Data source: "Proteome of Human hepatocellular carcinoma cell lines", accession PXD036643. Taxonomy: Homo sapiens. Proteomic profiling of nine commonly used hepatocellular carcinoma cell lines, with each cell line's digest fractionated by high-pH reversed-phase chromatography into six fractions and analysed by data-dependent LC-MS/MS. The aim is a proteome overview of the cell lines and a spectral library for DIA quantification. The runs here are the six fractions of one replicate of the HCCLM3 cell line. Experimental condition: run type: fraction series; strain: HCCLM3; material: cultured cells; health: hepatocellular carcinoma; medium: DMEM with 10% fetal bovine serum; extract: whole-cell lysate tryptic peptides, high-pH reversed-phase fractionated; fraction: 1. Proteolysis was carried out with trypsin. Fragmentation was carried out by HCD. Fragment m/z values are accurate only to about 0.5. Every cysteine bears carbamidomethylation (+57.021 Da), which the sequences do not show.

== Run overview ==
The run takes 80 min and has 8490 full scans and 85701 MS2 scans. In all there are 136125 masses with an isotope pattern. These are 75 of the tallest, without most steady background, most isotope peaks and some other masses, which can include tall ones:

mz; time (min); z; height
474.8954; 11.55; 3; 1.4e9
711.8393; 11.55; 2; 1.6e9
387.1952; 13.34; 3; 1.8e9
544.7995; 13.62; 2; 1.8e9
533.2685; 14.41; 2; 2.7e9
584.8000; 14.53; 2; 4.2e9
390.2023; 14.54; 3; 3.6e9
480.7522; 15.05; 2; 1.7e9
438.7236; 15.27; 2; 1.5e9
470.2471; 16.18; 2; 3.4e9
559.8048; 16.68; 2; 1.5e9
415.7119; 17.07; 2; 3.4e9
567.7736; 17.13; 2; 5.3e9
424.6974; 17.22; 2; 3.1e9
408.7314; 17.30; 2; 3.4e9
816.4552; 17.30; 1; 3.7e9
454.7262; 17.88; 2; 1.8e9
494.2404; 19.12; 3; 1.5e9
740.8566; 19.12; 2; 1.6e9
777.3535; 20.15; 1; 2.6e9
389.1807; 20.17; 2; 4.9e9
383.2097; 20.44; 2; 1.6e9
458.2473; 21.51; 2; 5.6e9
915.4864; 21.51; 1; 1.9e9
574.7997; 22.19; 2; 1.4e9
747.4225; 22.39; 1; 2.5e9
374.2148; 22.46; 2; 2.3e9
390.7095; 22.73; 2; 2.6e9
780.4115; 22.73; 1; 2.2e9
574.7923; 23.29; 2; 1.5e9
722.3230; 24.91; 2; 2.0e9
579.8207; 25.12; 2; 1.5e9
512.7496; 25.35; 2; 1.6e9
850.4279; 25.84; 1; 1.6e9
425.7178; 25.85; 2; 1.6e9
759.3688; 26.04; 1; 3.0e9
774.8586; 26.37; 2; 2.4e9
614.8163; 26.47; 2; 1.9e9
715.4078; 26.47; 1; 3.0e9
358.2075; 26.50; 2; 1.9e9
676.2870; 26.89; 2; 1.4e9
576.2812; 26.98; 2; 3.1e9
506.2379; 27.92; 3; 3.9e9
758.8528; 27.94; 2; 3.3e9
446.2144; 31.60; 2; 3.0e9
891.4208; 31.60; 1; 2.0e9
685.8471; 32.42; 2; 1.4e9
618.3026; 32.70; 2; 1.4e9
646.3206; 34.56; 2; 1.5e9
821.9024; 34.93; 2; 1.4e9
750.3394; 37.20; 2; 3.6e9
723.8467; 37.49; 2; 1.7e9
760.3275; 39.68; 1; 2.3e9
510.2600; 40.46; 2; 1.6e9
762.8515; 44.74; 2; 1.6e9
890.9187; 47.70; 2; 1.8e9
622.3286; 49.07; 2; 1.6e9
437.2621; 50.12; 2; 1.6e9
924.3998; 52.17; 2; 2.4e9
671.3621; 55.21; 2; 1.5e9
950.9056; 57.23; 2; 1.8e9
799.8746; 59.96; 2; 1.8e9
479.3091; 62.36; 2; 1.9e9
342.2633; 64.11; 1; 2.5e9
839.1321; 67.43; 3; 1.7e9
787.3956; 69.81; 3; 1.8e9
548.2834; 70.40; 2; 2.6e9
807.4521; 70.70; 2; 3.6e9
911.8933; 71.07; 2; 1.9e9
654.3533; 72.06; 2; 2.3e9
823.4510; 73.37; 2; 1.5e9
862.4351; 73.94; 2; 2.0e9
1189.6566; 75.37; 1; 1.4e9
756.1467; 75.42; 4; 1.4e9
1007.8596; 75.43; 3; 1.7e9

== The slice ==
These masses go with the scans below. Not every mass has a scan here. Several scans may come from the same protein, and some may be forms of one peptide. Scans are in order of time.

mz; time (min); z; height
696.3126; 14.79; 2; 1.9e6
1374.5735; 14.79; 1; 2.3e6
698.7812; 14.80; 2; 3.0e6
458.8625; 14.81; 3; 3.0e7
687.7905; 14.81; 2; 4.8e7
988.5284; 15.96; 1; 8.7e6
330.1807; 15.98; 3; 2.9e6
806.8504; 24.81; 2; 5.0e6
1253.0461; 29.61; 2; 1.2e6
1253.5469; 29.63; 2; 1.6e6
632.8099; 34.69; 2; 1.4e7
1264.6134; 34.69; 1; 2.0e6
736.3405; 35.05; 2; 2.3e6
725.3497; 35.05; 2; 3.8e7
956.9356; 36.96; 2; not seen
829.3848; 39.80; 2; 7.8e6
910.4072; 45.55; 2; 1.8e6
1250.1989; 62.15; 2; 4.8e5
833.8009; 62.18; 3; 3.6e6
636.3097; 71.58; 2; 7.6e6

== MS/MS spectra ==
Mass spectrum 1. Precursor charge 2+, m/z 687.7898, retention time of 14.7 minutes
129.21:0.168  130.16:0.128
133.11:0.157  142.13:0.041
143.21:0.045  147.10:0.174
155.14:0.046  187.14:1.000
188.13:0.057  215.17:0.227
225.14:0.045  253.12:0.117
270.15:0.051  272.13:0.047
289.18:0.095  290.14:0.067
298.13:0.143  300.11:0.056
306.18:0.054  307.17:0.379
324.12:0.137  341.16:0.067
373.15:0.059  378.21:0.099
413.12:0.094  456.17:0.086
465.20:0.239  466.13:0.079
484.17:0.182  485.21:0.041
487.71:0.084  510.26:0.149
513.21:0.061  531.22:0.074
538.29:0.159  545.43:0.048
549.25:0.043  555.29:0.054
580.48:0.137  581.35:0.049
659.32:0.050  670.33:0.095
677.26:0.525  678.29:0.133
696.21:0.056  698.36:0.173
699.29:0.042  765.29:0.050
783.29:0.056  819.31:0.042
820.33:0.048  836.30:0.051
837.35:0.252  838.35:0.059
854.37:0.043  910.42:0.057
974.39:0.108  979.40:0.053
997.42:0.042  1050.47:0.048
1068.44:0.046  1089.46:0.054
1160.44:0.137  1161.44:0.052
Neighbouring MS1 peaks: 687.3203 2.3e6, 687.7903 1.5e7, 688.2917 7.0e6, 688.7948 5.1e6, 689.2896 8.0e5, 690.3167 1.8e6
Fragment annotation: 129.21 = y1-H2O, 147.10 = y1, 187.14 = a2, 215.17 = b2, 289.18 = y2-H2O, 307.17 = y2, 373.15 = a4, 378.21 = y3, 465.20 = y4, 466.13 = y4+i, 487.71 = y8^2, 510.26 = a5, 538.29 = b5, 545.43 = y9^2, 659.32 = y6-H2O, 670.33 = a6, 677.26 = y6, 678.29 = y6+i, 698.36 = b6, 699.29 = b6+i, 819.31 = y7-H2O, 820.33 = y7-NH3, 837.35 = y7, 838.35 = y7+i, 910.42 = b8, 974.39 = y8, 979.40 = b9-H2O, 997.42 = b9, 1050.47 = b10-H2O, 1068.44 = b10, 1089.46 = y9, 1160.44 = y10, 1161.44 = y10+i
Candidate: TIADHCPDSACK, 0.99
Source protein: Catenin alpha-1 (CTNNA1, P35221)

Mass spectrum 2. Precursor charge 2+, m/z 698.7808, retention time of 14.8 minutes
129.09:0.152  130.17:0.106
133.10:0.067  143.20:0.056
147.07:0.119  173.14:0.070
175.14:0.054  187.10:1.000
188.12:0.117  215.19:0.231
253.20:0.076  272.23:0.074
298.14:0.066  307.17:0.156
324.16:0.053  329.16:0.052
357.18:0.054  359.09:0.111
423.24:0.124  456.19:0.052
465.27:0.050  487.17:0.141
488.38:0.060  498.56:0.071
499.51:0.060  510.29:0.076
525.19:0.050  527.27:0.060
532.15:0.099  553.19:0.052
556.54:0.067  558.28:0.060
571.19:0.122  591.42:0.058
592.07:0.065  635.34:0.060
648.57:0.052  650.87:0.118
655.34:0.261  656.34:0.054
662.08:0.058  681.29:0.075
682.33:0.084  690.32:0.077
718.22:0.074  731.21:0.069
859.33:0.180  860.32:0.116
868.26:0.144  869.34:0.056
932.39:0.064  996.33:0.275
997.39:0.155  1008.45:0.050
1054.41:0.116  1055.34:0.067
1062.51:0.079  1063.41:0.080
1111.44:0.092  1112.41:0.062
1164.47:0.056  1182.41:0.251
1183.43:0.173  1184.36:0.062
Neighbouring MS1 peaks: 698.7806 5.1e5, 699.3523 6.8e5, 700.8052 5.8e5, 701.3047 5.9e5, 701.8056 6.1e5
Compared with scan 1, the neutral mass is about 21.98 Da heavier. Recurring here: that scan's b2, y1, y2 and y4. Shifted by that mass: scan 1's b8 to 932.39, y7 to 859.33, y8 to 996.33, y9 to 1111.44, y10 to 1182.41.
Fragment annotation: 129.09 = y1-H2O, 147.07 = y1, 187.10 = a2, 215.19 = b2, 307.17 = y2, 465.27 = y4, 510.29 = a5, 682.33 = y6-NH3, 859.33 = y7, 860.32 = y7+i, 932.39 = b8, 996.33 = y8, 997.39 = y8+i, 1062.51 = a10, 1111.44 = y9, 1112.41 = y9+i, 1164.47 = y10-H2O, 1182.41 = y10, 1183.43 = y10+i
Candidate: TIADHCPDSACK, carrying a sodium ion in place of a proton (+21.982 Da) at an undetermined site, 0.90
Source protein: Catenin alpha-1 (CTNNA1, P35221)

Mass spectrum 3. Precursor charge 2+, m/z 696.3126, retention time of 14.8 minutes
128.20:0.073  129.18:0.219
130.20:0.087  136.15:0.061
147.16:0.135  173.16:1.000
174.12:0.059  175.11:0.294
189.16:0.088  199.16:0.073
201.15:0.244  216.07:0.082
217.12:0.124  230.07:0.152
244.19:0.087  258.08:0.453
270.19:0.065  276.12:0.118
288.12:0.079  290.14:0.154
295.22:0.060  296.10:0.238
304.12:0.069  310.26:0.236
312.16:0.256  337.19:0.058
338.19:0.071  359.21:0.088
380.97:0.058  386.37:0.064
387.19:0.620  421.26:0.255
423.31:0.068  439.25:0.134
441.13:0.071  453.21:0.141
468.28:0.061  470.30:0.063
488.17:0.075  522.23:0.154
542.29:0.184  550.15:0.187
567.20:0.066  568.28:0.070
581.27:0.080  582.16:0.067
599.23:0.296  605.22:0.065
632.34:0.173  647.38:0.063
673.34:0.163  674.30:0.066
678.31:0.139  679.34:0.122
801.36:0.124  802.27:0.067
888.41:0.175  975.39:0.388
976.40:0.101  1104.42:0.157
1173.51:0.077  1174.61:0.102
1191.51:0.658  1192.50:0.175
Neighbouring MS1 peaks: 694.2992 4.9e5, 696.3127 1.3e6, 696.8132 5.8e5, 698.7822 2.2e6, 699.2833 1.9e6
Fragment annotation: 173.16 = a2, 175.11 = y1, 201.15 = b2, 270.19 = b3-H2O, 288.12 = b3, 295.22 = y2-NH3, 312.16 = y2, 423.31 = y3-H2O, 441.13 = y3, 488.17 = y8^2, 542.29 = y4, 673.34 = y5, 674.30 = y5+i, 801.36 = y6, 802.27 = y6+i, 888.41 = y7, 975.39 = y8, 976.40 = y8+i, 1104.42 = y9, 1173.51 = y10-H2O, 1191.51 = y10, 1192.50 = y10+i
Candidate: TVSESSQMTEHR, 0.99
Source protein: Rho GTPase-activating protein 11A (ARHGAP11A, Q6P4F7)

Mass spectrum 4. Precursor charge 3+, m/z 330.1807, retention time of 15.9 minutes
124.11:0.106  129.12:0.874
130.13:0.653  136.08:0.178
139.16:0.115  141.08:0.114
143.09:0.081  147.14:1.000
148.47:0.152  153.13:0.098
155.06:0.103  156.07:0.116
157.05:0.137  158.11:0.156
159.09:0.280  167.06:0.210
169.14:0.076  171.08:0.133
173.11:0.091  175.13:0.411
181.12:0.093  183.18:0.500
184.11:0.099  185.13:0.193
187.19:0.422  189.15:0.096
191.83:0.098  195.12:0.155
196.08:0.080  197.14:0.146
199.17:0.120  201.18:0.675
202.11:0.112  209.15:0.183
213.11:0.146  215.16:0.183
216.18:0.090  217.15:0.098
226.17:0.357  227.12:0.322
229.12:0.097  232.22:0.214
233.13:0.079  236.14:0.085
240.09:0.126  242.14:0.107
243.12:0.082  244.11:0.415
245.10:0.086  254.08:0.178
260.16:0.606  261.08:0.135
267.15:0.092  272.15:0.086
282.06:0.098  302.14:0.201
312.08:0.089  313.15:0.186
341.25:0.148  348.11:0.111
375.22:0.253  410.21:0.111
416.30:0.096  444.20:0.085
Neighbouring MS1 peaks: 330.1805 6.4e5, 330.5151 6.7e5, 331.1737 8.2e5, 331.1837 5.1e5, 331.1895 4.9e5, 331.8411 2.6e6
Fragment annotation: 129.12 = y1-H2O, 147.14 = y1, 244.11 = b2, 260.16 = y2, 341.25 = b3, 375.22 = y3
Candidate: KDPSSVDIK, 0.85; else none of these, 0.15
Source protein: Tyrosine-protein phosphatase non-receptor type 1 (PTPN1, P18031)

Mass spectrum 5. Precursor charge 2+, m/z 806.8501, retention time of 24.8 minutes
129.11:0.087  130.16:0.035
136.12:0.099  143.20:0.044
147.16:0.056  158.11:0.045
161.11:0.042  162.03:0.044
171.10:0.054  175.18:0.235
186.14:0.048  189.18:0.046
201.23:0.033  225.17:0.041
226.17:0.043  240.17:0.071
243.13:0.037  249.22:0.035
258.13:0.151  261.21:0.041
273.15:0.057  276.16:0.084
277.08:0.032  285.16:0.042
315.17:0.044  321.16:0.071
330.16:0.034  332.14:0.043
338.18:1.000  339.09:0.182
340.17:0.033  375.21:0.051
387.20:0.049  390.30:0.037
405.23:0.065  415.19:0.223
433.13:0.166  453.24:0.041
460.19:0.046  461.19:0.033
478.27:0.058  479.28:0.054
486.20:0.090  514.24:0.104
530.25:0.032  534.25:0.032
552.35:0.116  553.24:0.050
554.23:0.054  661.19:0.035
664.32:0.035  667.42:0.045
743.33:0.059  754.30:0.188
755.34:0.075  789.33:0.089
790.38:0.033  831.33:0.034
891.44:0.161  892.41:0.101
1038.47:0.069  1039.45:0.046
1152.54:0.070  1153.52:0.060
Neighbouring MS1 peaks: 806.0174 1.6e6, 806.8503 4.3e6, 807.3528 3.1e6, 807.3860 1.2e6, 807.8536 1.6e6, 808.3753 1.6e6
Fragment annotation: 136.12 = imm. Y, 158.11 = y1-NH3, 161.11 = a2, 171.10 = b2-H2O, 175.18 = y1, 189.18 = b2, 258.13 = b3-H2O, 276.16 = b3, 315.17 = b4-H2O, 321.16 = y2-NH3, 338.18 = y2, 433.13 = a5, 453.24 = y3, 461.19 = b5, 534.25 = y4-H2O, 552.35 = y4, 553.24 = y4+i, 667.42 = y5, 754.30 = y6, 755.34 = y6+i, 891.44 = y7, 892.41 = y7+i, 1038.47 = y8, 1039.45 = y8+i, 1152.54 = y9, 1153.52 = y9+i
Candidate: STSGQNFHSDVDYR, 0.99
Source protein: OTU domain-containing protein 4 (OTUD4, Q01804)

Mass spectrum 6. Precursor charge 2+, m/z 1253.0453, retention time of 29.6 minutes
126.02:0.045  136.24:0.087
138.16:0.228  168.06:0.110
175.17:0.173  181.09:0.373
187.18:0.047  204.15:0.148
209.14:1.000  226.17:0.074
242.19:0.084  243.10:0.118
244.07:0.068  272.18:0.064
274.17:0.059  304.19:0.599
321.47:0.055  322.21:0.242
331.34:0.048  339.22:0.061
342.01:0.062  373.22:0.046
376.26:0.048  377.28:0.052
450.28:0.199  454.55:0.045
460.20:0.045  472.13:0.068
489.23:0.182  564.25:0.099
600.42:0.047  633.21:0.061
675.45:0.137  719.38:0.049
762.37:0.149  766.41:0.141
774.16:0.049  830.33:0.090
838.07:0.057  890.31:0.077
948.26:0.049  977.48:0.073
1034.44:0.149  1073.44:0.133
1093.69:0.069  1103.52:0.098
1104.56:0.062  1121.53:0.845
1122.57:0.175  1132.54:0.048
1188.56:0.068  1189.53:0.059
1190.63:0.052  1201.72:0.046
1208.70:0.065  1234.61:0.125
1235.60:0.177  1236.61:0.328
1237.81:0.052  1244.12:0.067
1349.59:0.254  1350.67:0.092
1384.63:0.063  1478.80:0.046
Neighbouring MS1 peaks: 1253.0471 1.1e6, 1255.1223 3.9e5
Fragment annotation: 175.17 = y1, 181.09 = a2, 209.14 = b2, 272.18 = y2-NH3, 304.19 = b3-H2O, 322.21 = b3, 376.26 = y3, 450.28 = b4, 489.23 = y4, 564.25 = b5, 600.42 = y5-H2O, 633.21 = b6-H2O, 675.45 = y6 or y13^2, 762.37 = y7, 766.41 = b7, 890.31 = y8, 977.48 = y9, 1034.44 = y10, 1103.52 = y11-H2O, 1121.53 = y11, 1122.57 = y11+i, 1236.61 = y12, 1244.12 = p-H2O^2, 1349.59 = y13, 1350.67 = y13+i, 1384.63 = b12, 1478.80 = y14
Candidate: HALQNSDCTELDSGSQSGELSNR, 0.99
Source protein: Isoform 2 of Caspase recruitment domain-containing protein 19 (CARD19, Q96LW7-2)

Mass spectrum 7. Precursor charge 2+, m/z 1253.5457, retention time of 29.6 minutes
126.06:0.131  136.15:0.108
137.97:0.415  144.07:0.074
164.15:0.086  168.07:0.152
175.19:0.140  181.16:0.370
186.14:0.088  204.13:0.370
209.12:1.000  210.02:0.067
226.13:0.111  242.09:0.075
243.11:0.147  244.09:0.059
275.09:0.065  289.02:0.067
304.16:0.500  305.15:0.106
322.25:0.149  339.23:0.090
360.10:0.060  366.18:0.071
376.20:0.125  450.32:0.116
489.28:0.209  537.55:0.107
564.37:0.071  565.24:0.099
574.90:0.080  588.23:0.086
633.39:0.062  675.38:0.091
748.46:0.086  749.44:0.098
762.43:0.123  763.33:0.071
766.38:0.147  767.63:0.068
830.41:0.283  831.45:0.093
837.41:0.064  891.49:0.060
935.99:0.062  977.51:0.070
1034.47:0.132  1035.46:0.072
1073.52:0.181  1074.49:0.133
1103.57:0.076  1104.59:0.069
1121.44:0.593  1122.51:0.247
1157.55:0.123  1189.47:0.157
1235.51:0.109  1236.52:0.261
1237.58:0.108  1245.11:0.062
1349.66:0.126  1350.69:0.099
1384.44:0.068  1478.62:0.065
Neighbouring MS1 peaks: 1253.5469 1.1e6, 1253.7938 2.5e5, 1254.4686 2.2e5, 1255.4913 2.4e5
Fragment annotation: 175.19 = y1, 181.16 = a2, 209.12 = b2, 304.16 = b3-H2O, 322.25 = b3, 376.20 = y3, 450.32 = b4, 489.28 = y4, 564.37 = b5, 633.39 = b6-H2O, 675.38 = y6, 748.46 = b7-H2O, 749.44 = b7-NH3, 762.43 = y7, 763.33 = y7+i, 766.38 = b7, 977.51 = y9, 1034.47 = y10, 1035.46 = y10+i, 1103.57 = y11-H2O, 1121.44 = y11, 1122.51 = y11+i, 1236.52 = y12, 1237.58 = y12+i, 1349.66 = y13, 1350.69 = y13+i, 1478.62 = y14
Candidate: HALQNSDCTELDSGSQSGELSNR at M+1, 0.99
Source protein: Isoform 2 of Caspase recruitment domain-containing protein 19 (CARD19, Q96LW7-2)

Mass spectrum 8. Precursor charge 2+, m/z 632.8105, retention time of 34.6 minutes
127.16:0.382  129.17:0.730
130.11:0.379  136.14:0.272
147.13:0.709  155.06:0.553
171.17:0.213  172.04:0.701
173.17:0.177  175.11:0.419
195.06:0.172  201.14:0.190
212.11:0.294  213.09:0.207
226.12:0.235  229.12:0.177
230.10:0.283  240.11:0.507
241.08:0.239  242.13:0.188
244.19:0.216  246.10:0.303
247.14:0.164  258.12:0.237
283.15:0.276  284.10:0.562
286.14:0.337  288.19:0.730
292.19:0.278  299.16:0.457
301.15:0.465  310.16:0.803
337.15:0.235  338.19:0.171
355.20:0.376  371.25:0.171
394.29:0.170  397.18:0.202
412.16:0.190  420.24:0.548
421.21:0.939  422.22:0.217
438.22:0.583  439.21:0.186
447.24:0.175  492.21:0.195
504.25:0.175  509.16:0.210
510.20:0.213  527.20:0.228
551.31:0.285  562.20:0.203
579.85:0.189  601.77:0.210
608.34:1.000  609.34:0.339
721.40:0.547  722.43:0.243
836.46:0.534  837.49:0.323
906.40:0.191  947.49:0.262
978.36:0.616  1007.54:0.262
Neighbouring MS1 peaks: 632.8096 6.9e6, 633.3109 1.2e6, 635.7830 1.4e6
Fragment annotation: 129.17 = y1-H2O, 136.14 = imm. Y, 147.13 = y1, 155.06 = b2-NH3, 172.04 = b2, 283.15 = b3-H2O, 284.10 = b3-NH3, 292.19 = y2-H2O, 301.15 = b3, 310.16 = y2, 412.16 = b4-NH3, 420.24 = y3-H2O, 438.22 = y3, 439.21 = y3+i, 527.20 = b5-NH3, 551.31 = y4, 608.34 = y5, 609.34 = y5+i, 721.40 = y6, 722.43 = y6+i, 836.46 = y7, 837.49 = y7+i, 947.49 = y8-NH3
Candidate: GNEQDLGIQYK, 0.99
Source protein: Catenin alpha-1 (CTNNA1, P35221)

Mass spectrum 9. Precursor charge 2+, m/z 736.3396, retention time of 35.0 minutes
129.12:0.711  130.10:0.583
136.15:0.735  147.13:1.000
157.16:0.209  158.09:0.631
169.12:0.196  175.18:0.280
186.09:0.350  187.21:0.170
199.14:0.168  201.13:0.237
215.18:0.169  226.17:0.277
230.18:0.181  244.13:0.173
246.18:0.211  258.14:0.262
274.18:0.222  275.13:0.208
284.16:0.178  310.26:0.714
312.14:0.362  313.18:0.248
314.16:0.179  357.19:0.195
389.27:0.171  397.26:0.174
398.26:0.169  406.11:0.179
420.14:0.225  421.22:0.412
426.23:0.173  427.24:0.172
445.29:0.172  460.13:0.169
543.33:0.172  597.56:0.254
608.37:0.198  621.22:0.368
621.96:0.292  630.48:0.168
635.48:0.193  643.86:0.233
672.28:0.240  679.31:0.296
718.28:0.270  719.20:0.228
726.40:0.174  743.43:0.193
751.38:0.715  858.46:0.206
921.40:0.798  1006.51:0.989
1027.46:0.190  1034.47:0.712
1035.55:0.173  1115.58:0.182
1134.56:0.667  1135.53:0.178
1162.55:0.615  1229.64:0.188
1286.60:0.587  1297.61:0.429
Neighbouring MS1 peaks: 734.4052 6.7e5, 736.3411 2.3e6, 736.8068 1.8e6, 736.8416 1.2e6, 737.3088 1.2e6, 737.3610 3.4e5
Compared with scan 8, the neutral mass is about 207.06 Da heavier. Shared peaks include that scan's y1, y2 and y5.
Fragment annotation: 129.12 = y1-H2O, 136.15 = imm. Y, 147.13 = y1, 158.09 = a2, 169.12 = b2-NH3, 186.09 = b2, 215.18 = a3, 226.17 = b3-NH3, 310.26 = y2, 357.19 = b4, 608.37 = y5, 643.86 = y11^2, 679.31 = y12^2, 751.38 = b7, 858.46 = y7, 921.40 = b9, 1034.47 = b10, 1035.55 = b10+i, 1115.58 = y9, 1162.55 = b11, 1229.64 = y10, 1286.60 = y11
Candidate: NAGNEQDLGIQYK plus a sodium ion in place of a proton (+21.982 Da), site not determined, 0.90
Source protein: Catenin alpha-1 (CTNNA1, P35221)

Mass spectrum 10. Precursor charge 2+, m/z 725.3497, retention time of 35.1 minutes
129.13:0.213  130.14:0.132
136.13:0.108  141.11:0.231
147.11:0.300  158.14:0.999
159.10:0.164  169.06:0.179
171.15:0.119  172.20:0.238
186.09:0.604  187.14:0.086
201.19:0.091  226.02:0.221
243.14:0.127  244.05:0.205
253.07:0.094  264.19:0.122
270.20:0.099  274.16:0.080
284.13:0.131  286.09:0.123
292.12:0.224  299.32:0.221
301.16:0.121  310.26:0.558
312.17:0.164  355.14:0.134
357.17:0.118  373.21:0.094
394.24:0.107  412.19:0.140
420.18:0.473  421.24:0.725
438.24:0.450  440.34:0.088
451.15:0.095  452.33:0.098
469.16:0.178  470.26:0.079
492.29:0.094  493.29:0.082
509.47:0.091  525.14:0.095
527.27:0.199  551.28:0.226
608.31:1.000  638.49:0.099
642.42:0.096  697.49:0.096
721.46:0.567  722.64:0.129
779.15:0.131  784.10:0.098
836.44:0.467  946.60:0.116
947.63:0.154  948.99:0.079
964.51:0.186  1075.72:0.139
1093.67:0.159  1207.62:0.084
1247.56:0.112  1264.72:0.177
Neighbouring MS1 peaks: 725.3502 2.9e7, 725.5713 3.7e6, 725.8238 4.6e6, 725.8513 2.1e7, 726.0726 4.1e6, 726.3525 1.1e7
Relative to scan 9, this peptide measures about 21.98 Da lighter. Shared peaks include that scan's b2, b4, y1, y2 and y5. Shifted by that mass: scan 9's y7 to 836.44, y9 to 1093.67, y10 to 1207.62, y11 to 1264.72.
Fragment annotation: 129.13 = y1-H2O, 136.13 = imm. Y, 147.11 = y1, 158.14 = a2, 169.06 = b2-NH3, 186.09 = b2, 226.02 = b3-NH3, 243.14 = b3, 292.12 = y2-H2O, 310.26 = y2, 357.17 = b4, 420.18 = y3-H2O, 421.24 = y3-NH3, 438.24 = y3, 469.16 = b5-NH3, 551.28 = y4, 608.31 = y5, 721.46 = y6, 722.64 = y6+i, 836.44 = y7, 964.51 = y8, 1093.67 = y9, 1207.62 = y10, 1247.56 = y11-NH3, 1264.72 = y11
Candidate: NAGNEQDLGIQYK, 0.99
Source protein: Catenin alpha-1 (CTNNA1, P35221)

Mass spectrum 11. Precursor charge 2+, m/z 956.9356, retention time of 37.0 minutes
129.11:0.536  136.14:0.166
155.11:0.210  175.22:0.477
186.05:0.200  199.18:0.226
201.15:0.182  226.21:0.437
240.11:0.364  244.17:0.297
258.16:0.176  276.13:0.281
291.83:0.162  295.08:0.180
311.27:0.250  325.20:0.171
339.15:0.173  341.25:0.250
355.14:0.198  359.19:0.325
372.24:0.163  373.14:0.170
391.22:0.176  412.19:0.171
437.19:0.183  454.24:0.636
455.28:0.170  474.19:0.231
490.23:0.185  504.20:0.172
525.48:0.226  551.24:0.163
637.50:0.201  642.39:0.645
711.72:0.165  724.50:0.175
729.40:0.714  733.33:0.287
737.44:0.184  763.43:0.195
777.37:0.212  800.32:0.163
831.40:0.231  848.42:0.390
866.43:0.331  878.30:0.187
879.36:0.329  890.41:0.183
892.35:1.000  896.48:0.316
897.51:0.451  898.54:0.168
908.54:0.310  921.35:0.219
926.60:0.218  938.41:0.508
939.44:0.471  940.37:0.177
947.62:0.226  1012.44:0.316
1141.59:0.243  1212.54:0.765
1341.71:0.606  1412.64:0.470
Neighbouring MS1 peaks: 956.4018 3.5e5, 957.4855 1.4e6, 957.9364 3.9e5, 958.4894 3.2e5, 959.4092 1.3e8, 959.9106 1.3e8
Fragment annotation: 136.14 = imm. Y, 175.22 = y1, 240.11 = b2-H2O, 258.16 = b2, 341.25 = y3-H2O, 359.19 = y3, 737.44 = y6, 892.35 = y16^2, 897.51 = y7, 898.54 = y7+i, 1012.44 = y8, 1141.59 = y9, 1212.54 = y10, 1341.71 = y11, 1412.64 = y12
Candidate: EKGSVAEAEDCYNTALR, 0.99
Source protein: UDP-N-acetylglucosamine--peptide N-acetylglucosaminyltransferase 110 kDa subunit (OGT, O15294)

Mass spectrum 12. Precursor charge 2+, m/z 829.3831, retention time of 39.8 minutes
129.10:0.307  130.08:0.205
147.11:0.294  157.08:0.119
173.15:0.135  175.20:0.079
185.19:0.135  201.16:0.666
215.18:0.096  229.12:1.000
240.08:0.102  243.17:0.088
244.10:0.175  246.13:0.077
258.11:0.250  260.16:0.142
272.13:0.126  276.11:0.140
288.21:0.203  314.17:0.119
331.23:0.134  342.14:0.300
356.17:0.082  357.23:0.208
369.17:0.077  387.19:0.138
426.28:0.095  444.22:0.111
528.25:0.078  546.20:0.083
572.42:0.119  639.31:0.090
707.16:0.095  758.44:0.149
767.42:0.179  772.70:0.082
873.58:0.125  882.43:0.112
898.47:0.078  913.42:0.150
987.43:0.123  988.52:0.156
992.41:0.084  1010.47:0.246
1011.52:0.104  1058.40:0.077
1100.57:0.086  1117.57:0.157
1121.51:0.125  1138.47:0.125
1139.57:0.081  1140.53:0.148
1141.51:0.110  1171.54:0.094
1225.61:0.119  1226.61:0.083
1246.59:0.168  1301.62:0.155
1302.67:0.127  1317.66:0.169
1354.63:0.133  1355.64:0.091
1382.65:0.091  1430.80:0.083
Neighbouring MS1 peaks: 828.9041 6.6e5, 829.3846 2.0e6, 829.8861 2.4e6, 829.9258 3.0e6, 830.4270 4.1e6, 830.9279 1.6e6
Fragment annotation: 129.10 = y1-H2O, 147.11 = y1, 201.16 = a2, 229.12 = b2, 258.11 = y2-H2O, 276.11 = y2, 357.23 = b3, 387.19 = y3-H2O, 758.44 = b7-H2O, 882.43 = y8, 913.42 = b8, 1010.47 = y10, 1011.52 = y10+i, 1121.51 = y11-NH3, 1138.47 = y11, 1139.57 = y11+i, 1140.53 = b11, 1141.51 = b11+i, 1225.61 = a12, 1301.62 = y12, 1302.67 = y12+i, 1354.63 = a13, 1382.65 = b13
Candidate: IDQYQGADAVGLEEK plus a sodium ion in place of a proton (+21.982 Da), site not determined, 0.90
Source protein: Thioredoxin-like protein 1 (TXNL1, O43396)

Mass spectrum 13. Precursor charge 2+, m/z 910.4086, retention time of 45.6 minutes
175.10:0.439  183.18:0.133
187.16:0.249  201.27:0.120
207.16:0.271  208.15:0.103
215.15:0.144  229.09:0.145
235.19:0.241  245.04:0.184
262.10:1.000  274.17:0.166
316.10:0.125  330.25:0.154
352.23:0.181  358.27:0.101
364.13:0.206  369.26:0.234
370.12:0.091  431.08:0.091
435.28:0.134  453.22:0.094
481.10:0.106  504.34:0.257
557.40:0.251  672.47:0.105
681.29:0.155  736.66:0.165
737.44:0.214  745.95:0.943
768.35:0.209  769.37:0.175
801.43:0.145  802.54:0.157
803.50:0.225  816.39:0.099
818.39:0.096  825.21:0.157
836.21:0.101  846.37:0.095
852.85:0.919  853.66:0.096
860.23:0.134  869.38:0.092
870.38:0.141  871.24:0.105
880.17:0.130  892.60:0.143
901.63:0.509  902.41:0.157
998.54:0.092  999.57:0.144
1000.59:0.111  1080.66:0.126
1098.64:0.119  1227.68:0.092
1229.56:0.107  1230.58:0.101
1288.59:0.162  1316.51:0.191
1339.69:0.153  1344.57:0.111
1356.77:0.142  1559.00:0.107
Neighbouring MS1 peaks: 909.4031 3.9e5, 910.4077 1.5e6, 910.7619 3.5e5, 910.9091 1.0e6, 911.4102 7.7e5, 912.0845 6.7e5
Fragment annotation: 175.10 = y1, 187.16 = a2, 215.15 = b2, 262.10 = y2, 352.23 = b3, 453.22 = a4, 481.10 = b4, 504.34 = y4, 803.50 = y13^2, 846.37 = b7, 852.85 = y14^2, 901.63 = p-H2O^2, 1316.51 = b11, 1339.69 = y11
Candidate: DVDEAYMNKVELESR, carrying a sodium ion in place of a proton (+21.982 Da) at an undetermined site, 0.90
Source protein: Keratin, type II cytoskeletal 8 (KRT8, P05787) (or a close relative)

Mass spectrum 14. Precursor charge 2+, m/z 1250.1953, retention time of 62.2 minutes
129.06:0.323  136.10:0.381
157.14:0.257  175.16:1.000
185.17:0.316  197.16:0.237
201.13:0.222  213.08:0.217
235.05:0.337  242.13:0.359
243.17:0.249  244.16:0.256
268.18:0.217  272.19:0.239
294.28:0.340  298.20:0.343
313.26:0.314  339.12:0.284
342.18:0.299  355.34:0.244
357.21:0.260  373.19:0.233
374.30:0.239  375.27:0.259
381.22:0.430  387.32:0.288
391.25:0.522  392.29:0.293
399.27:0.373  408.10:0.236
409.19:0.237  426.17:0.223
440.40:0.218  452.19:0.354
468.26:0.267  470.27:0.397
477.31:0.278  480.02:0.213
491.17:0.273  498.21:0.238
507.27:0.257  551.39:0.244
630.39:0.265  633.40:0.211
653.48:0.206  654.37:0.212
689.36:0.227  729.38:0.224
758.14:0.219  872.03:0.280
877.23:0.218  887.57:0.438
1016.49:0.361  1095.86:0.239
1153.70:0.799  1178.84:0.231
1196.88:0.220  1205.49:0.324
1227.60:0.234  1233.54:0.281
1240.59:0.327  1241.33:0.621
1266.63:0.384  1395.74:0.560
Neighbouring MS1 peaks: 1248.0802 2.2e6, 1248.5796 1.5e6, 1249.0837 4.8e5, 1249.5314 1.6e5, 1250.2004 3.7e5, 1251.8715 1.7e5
Fragment annotation: 157.14 = a2 or y1-H2O, 175.16 = y1, 185.17 = b2, 298.20 = b3, 357.21 = y3-H2O, 375.27 = y3, 381.22 = b4-H2O, 399.27 = b4, 452.19 = b5-H2O, 470.27 = b5, 551.39 = b6-H2O, 729.38 = y6, 872.03 = y15^2, 887.57 = y8, 1016.49 = y9, 1153.70 = y10, 1233.54 = b12, 1241.33 = p-H2O^2, 1266.63 = y11, 1395.74 = y12
Candidate: ALLTAVTSPHIEIHEGTILQTVR, 0.99
Source protein: Brefeldin A-inhibited guanine nucleotide-exchange protein 2 (ARFGEF2, Q9Y6D5)

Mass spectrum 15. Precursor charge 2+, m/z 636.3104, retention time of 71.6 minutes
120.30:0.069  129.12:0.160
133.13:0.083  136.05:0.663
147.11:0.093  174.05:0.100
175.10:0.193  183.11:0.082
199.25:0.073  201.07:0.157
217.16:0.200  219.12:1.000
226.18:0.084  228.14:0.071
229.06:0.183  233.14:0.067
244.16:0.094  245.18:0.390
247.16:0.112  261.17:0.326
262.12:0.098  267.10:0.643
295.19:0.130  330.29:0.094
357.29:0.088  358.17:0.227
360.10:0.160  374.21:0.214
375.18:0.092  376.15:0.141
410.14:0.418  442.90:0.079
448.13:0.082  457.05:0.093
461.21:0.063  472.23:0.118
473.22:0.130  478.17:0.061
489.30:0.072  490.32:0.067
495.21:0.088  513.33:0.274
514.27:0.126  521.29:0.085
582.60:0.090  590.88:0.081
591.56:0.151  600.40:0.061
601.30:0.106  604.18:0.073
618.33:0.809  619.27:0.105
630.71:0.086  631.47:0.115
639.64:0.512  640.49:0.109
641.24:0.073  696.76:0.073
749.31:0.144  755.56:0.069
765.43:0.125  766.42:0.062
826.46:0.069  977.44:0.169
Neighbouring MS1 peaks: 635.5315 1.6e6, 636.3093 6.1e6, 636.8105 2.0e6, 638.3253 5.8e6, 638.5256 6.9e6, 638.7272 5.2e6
Fragment annotation: 129.12 = y1-H2O, 147.11 = y1, 261.17 = y2, 267.10 = a2, 295.19 = b2, 374.21 = y3, 410.14 = b3, 489.30 = y8^2, 495.21 = a4, 521.29 = y4, 600.40 = y5-H2O, 601.30 = y5-NH3, 618.33 = y5, 619.27 = y5+i, 749.31 = y6, 977.44 = y8
Candidate: YMDLMPFINK, 0.99
Source protein: Thioredoxin-like protein 1 (TXNL1, O43396)

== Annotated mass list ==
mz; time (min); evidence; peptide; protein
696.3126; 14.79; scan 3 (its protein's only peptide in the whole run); TVSESSQMTEHR; ARHGAP11A (rests on one peptide)
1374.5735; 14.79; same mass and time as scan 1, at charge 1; TIADHCPDSACK; CTNNA1
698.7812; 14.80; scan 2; TIADHCPDSACK with a sodium ion in place of a proton (+21.982 Da) (unlocalised); CTNNA1
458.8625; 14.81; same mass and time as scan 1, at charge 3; TIADHCPDSACK; CTNNA1
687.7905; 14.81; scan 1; TIADHCPDSACK; CTNNA1
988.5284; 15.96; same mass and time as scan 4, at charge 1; KDPSSVDIK; PTPN1
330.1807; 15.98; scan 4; KDPSSVDIK; PTPN1
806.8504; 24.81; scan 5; STSGQNFHSDVDYR; OTUD4
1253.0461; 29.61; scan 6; HALQNSDCTELDSGSQSGELSNR; CARD19
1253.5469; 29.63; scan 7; HALQNSDCTELDSGSQSGELSNR at M+1; CARD19
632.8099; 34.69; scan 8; GNEQDLGIQYK; CTNNA1
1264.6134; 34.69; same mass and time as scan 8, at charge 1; GNEQDLGIQYK; CTNNA1
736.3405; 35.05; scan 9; NAGNEQDLGIQYK and a sodium ion in place of a proton (+21.982 Da), position not fixed by the fragments; CTNNA1
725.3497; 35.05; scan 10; NAGNEQDLGIQYK; CTNNA1
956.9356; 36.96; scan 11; EKGSVAEAEDCYNTALR; OGT
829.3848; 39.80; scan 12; IDQYQGADAVGLEEK with a sodium ion in place of a proton (+21.982 Da) (unlocalised); TXNL1
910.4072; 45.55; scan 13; DVDEAYMNKVELESR with a sodium ion in place of a proton (+21.982 Da) (unlocalised); KRT8 (or a close relative)
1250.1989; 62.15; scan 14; ALLTAVTSPHIEIHEGTILQTVR; ARFGEF2
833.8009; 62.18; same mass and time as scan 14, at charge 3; ALLTAVTSPHIEIHEGTILQTVR; ARFGEF2
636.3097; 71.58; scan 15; YMDLMPFINK; TXNL1

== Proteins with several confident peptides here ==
- Scans 1, 2, 8, 9 and 10: 3 peptides of Catenin alpha-1 (CTNNA1, P35221). These scans cover residues 166-178 and 762-773 of its 906 residues.
- Scans 12 and 15: 2 peptides of Thioredoxin-like protein 1 (TXNL1, O43396). These scans cover residues 88-102 and 123-132 of its 289 residues.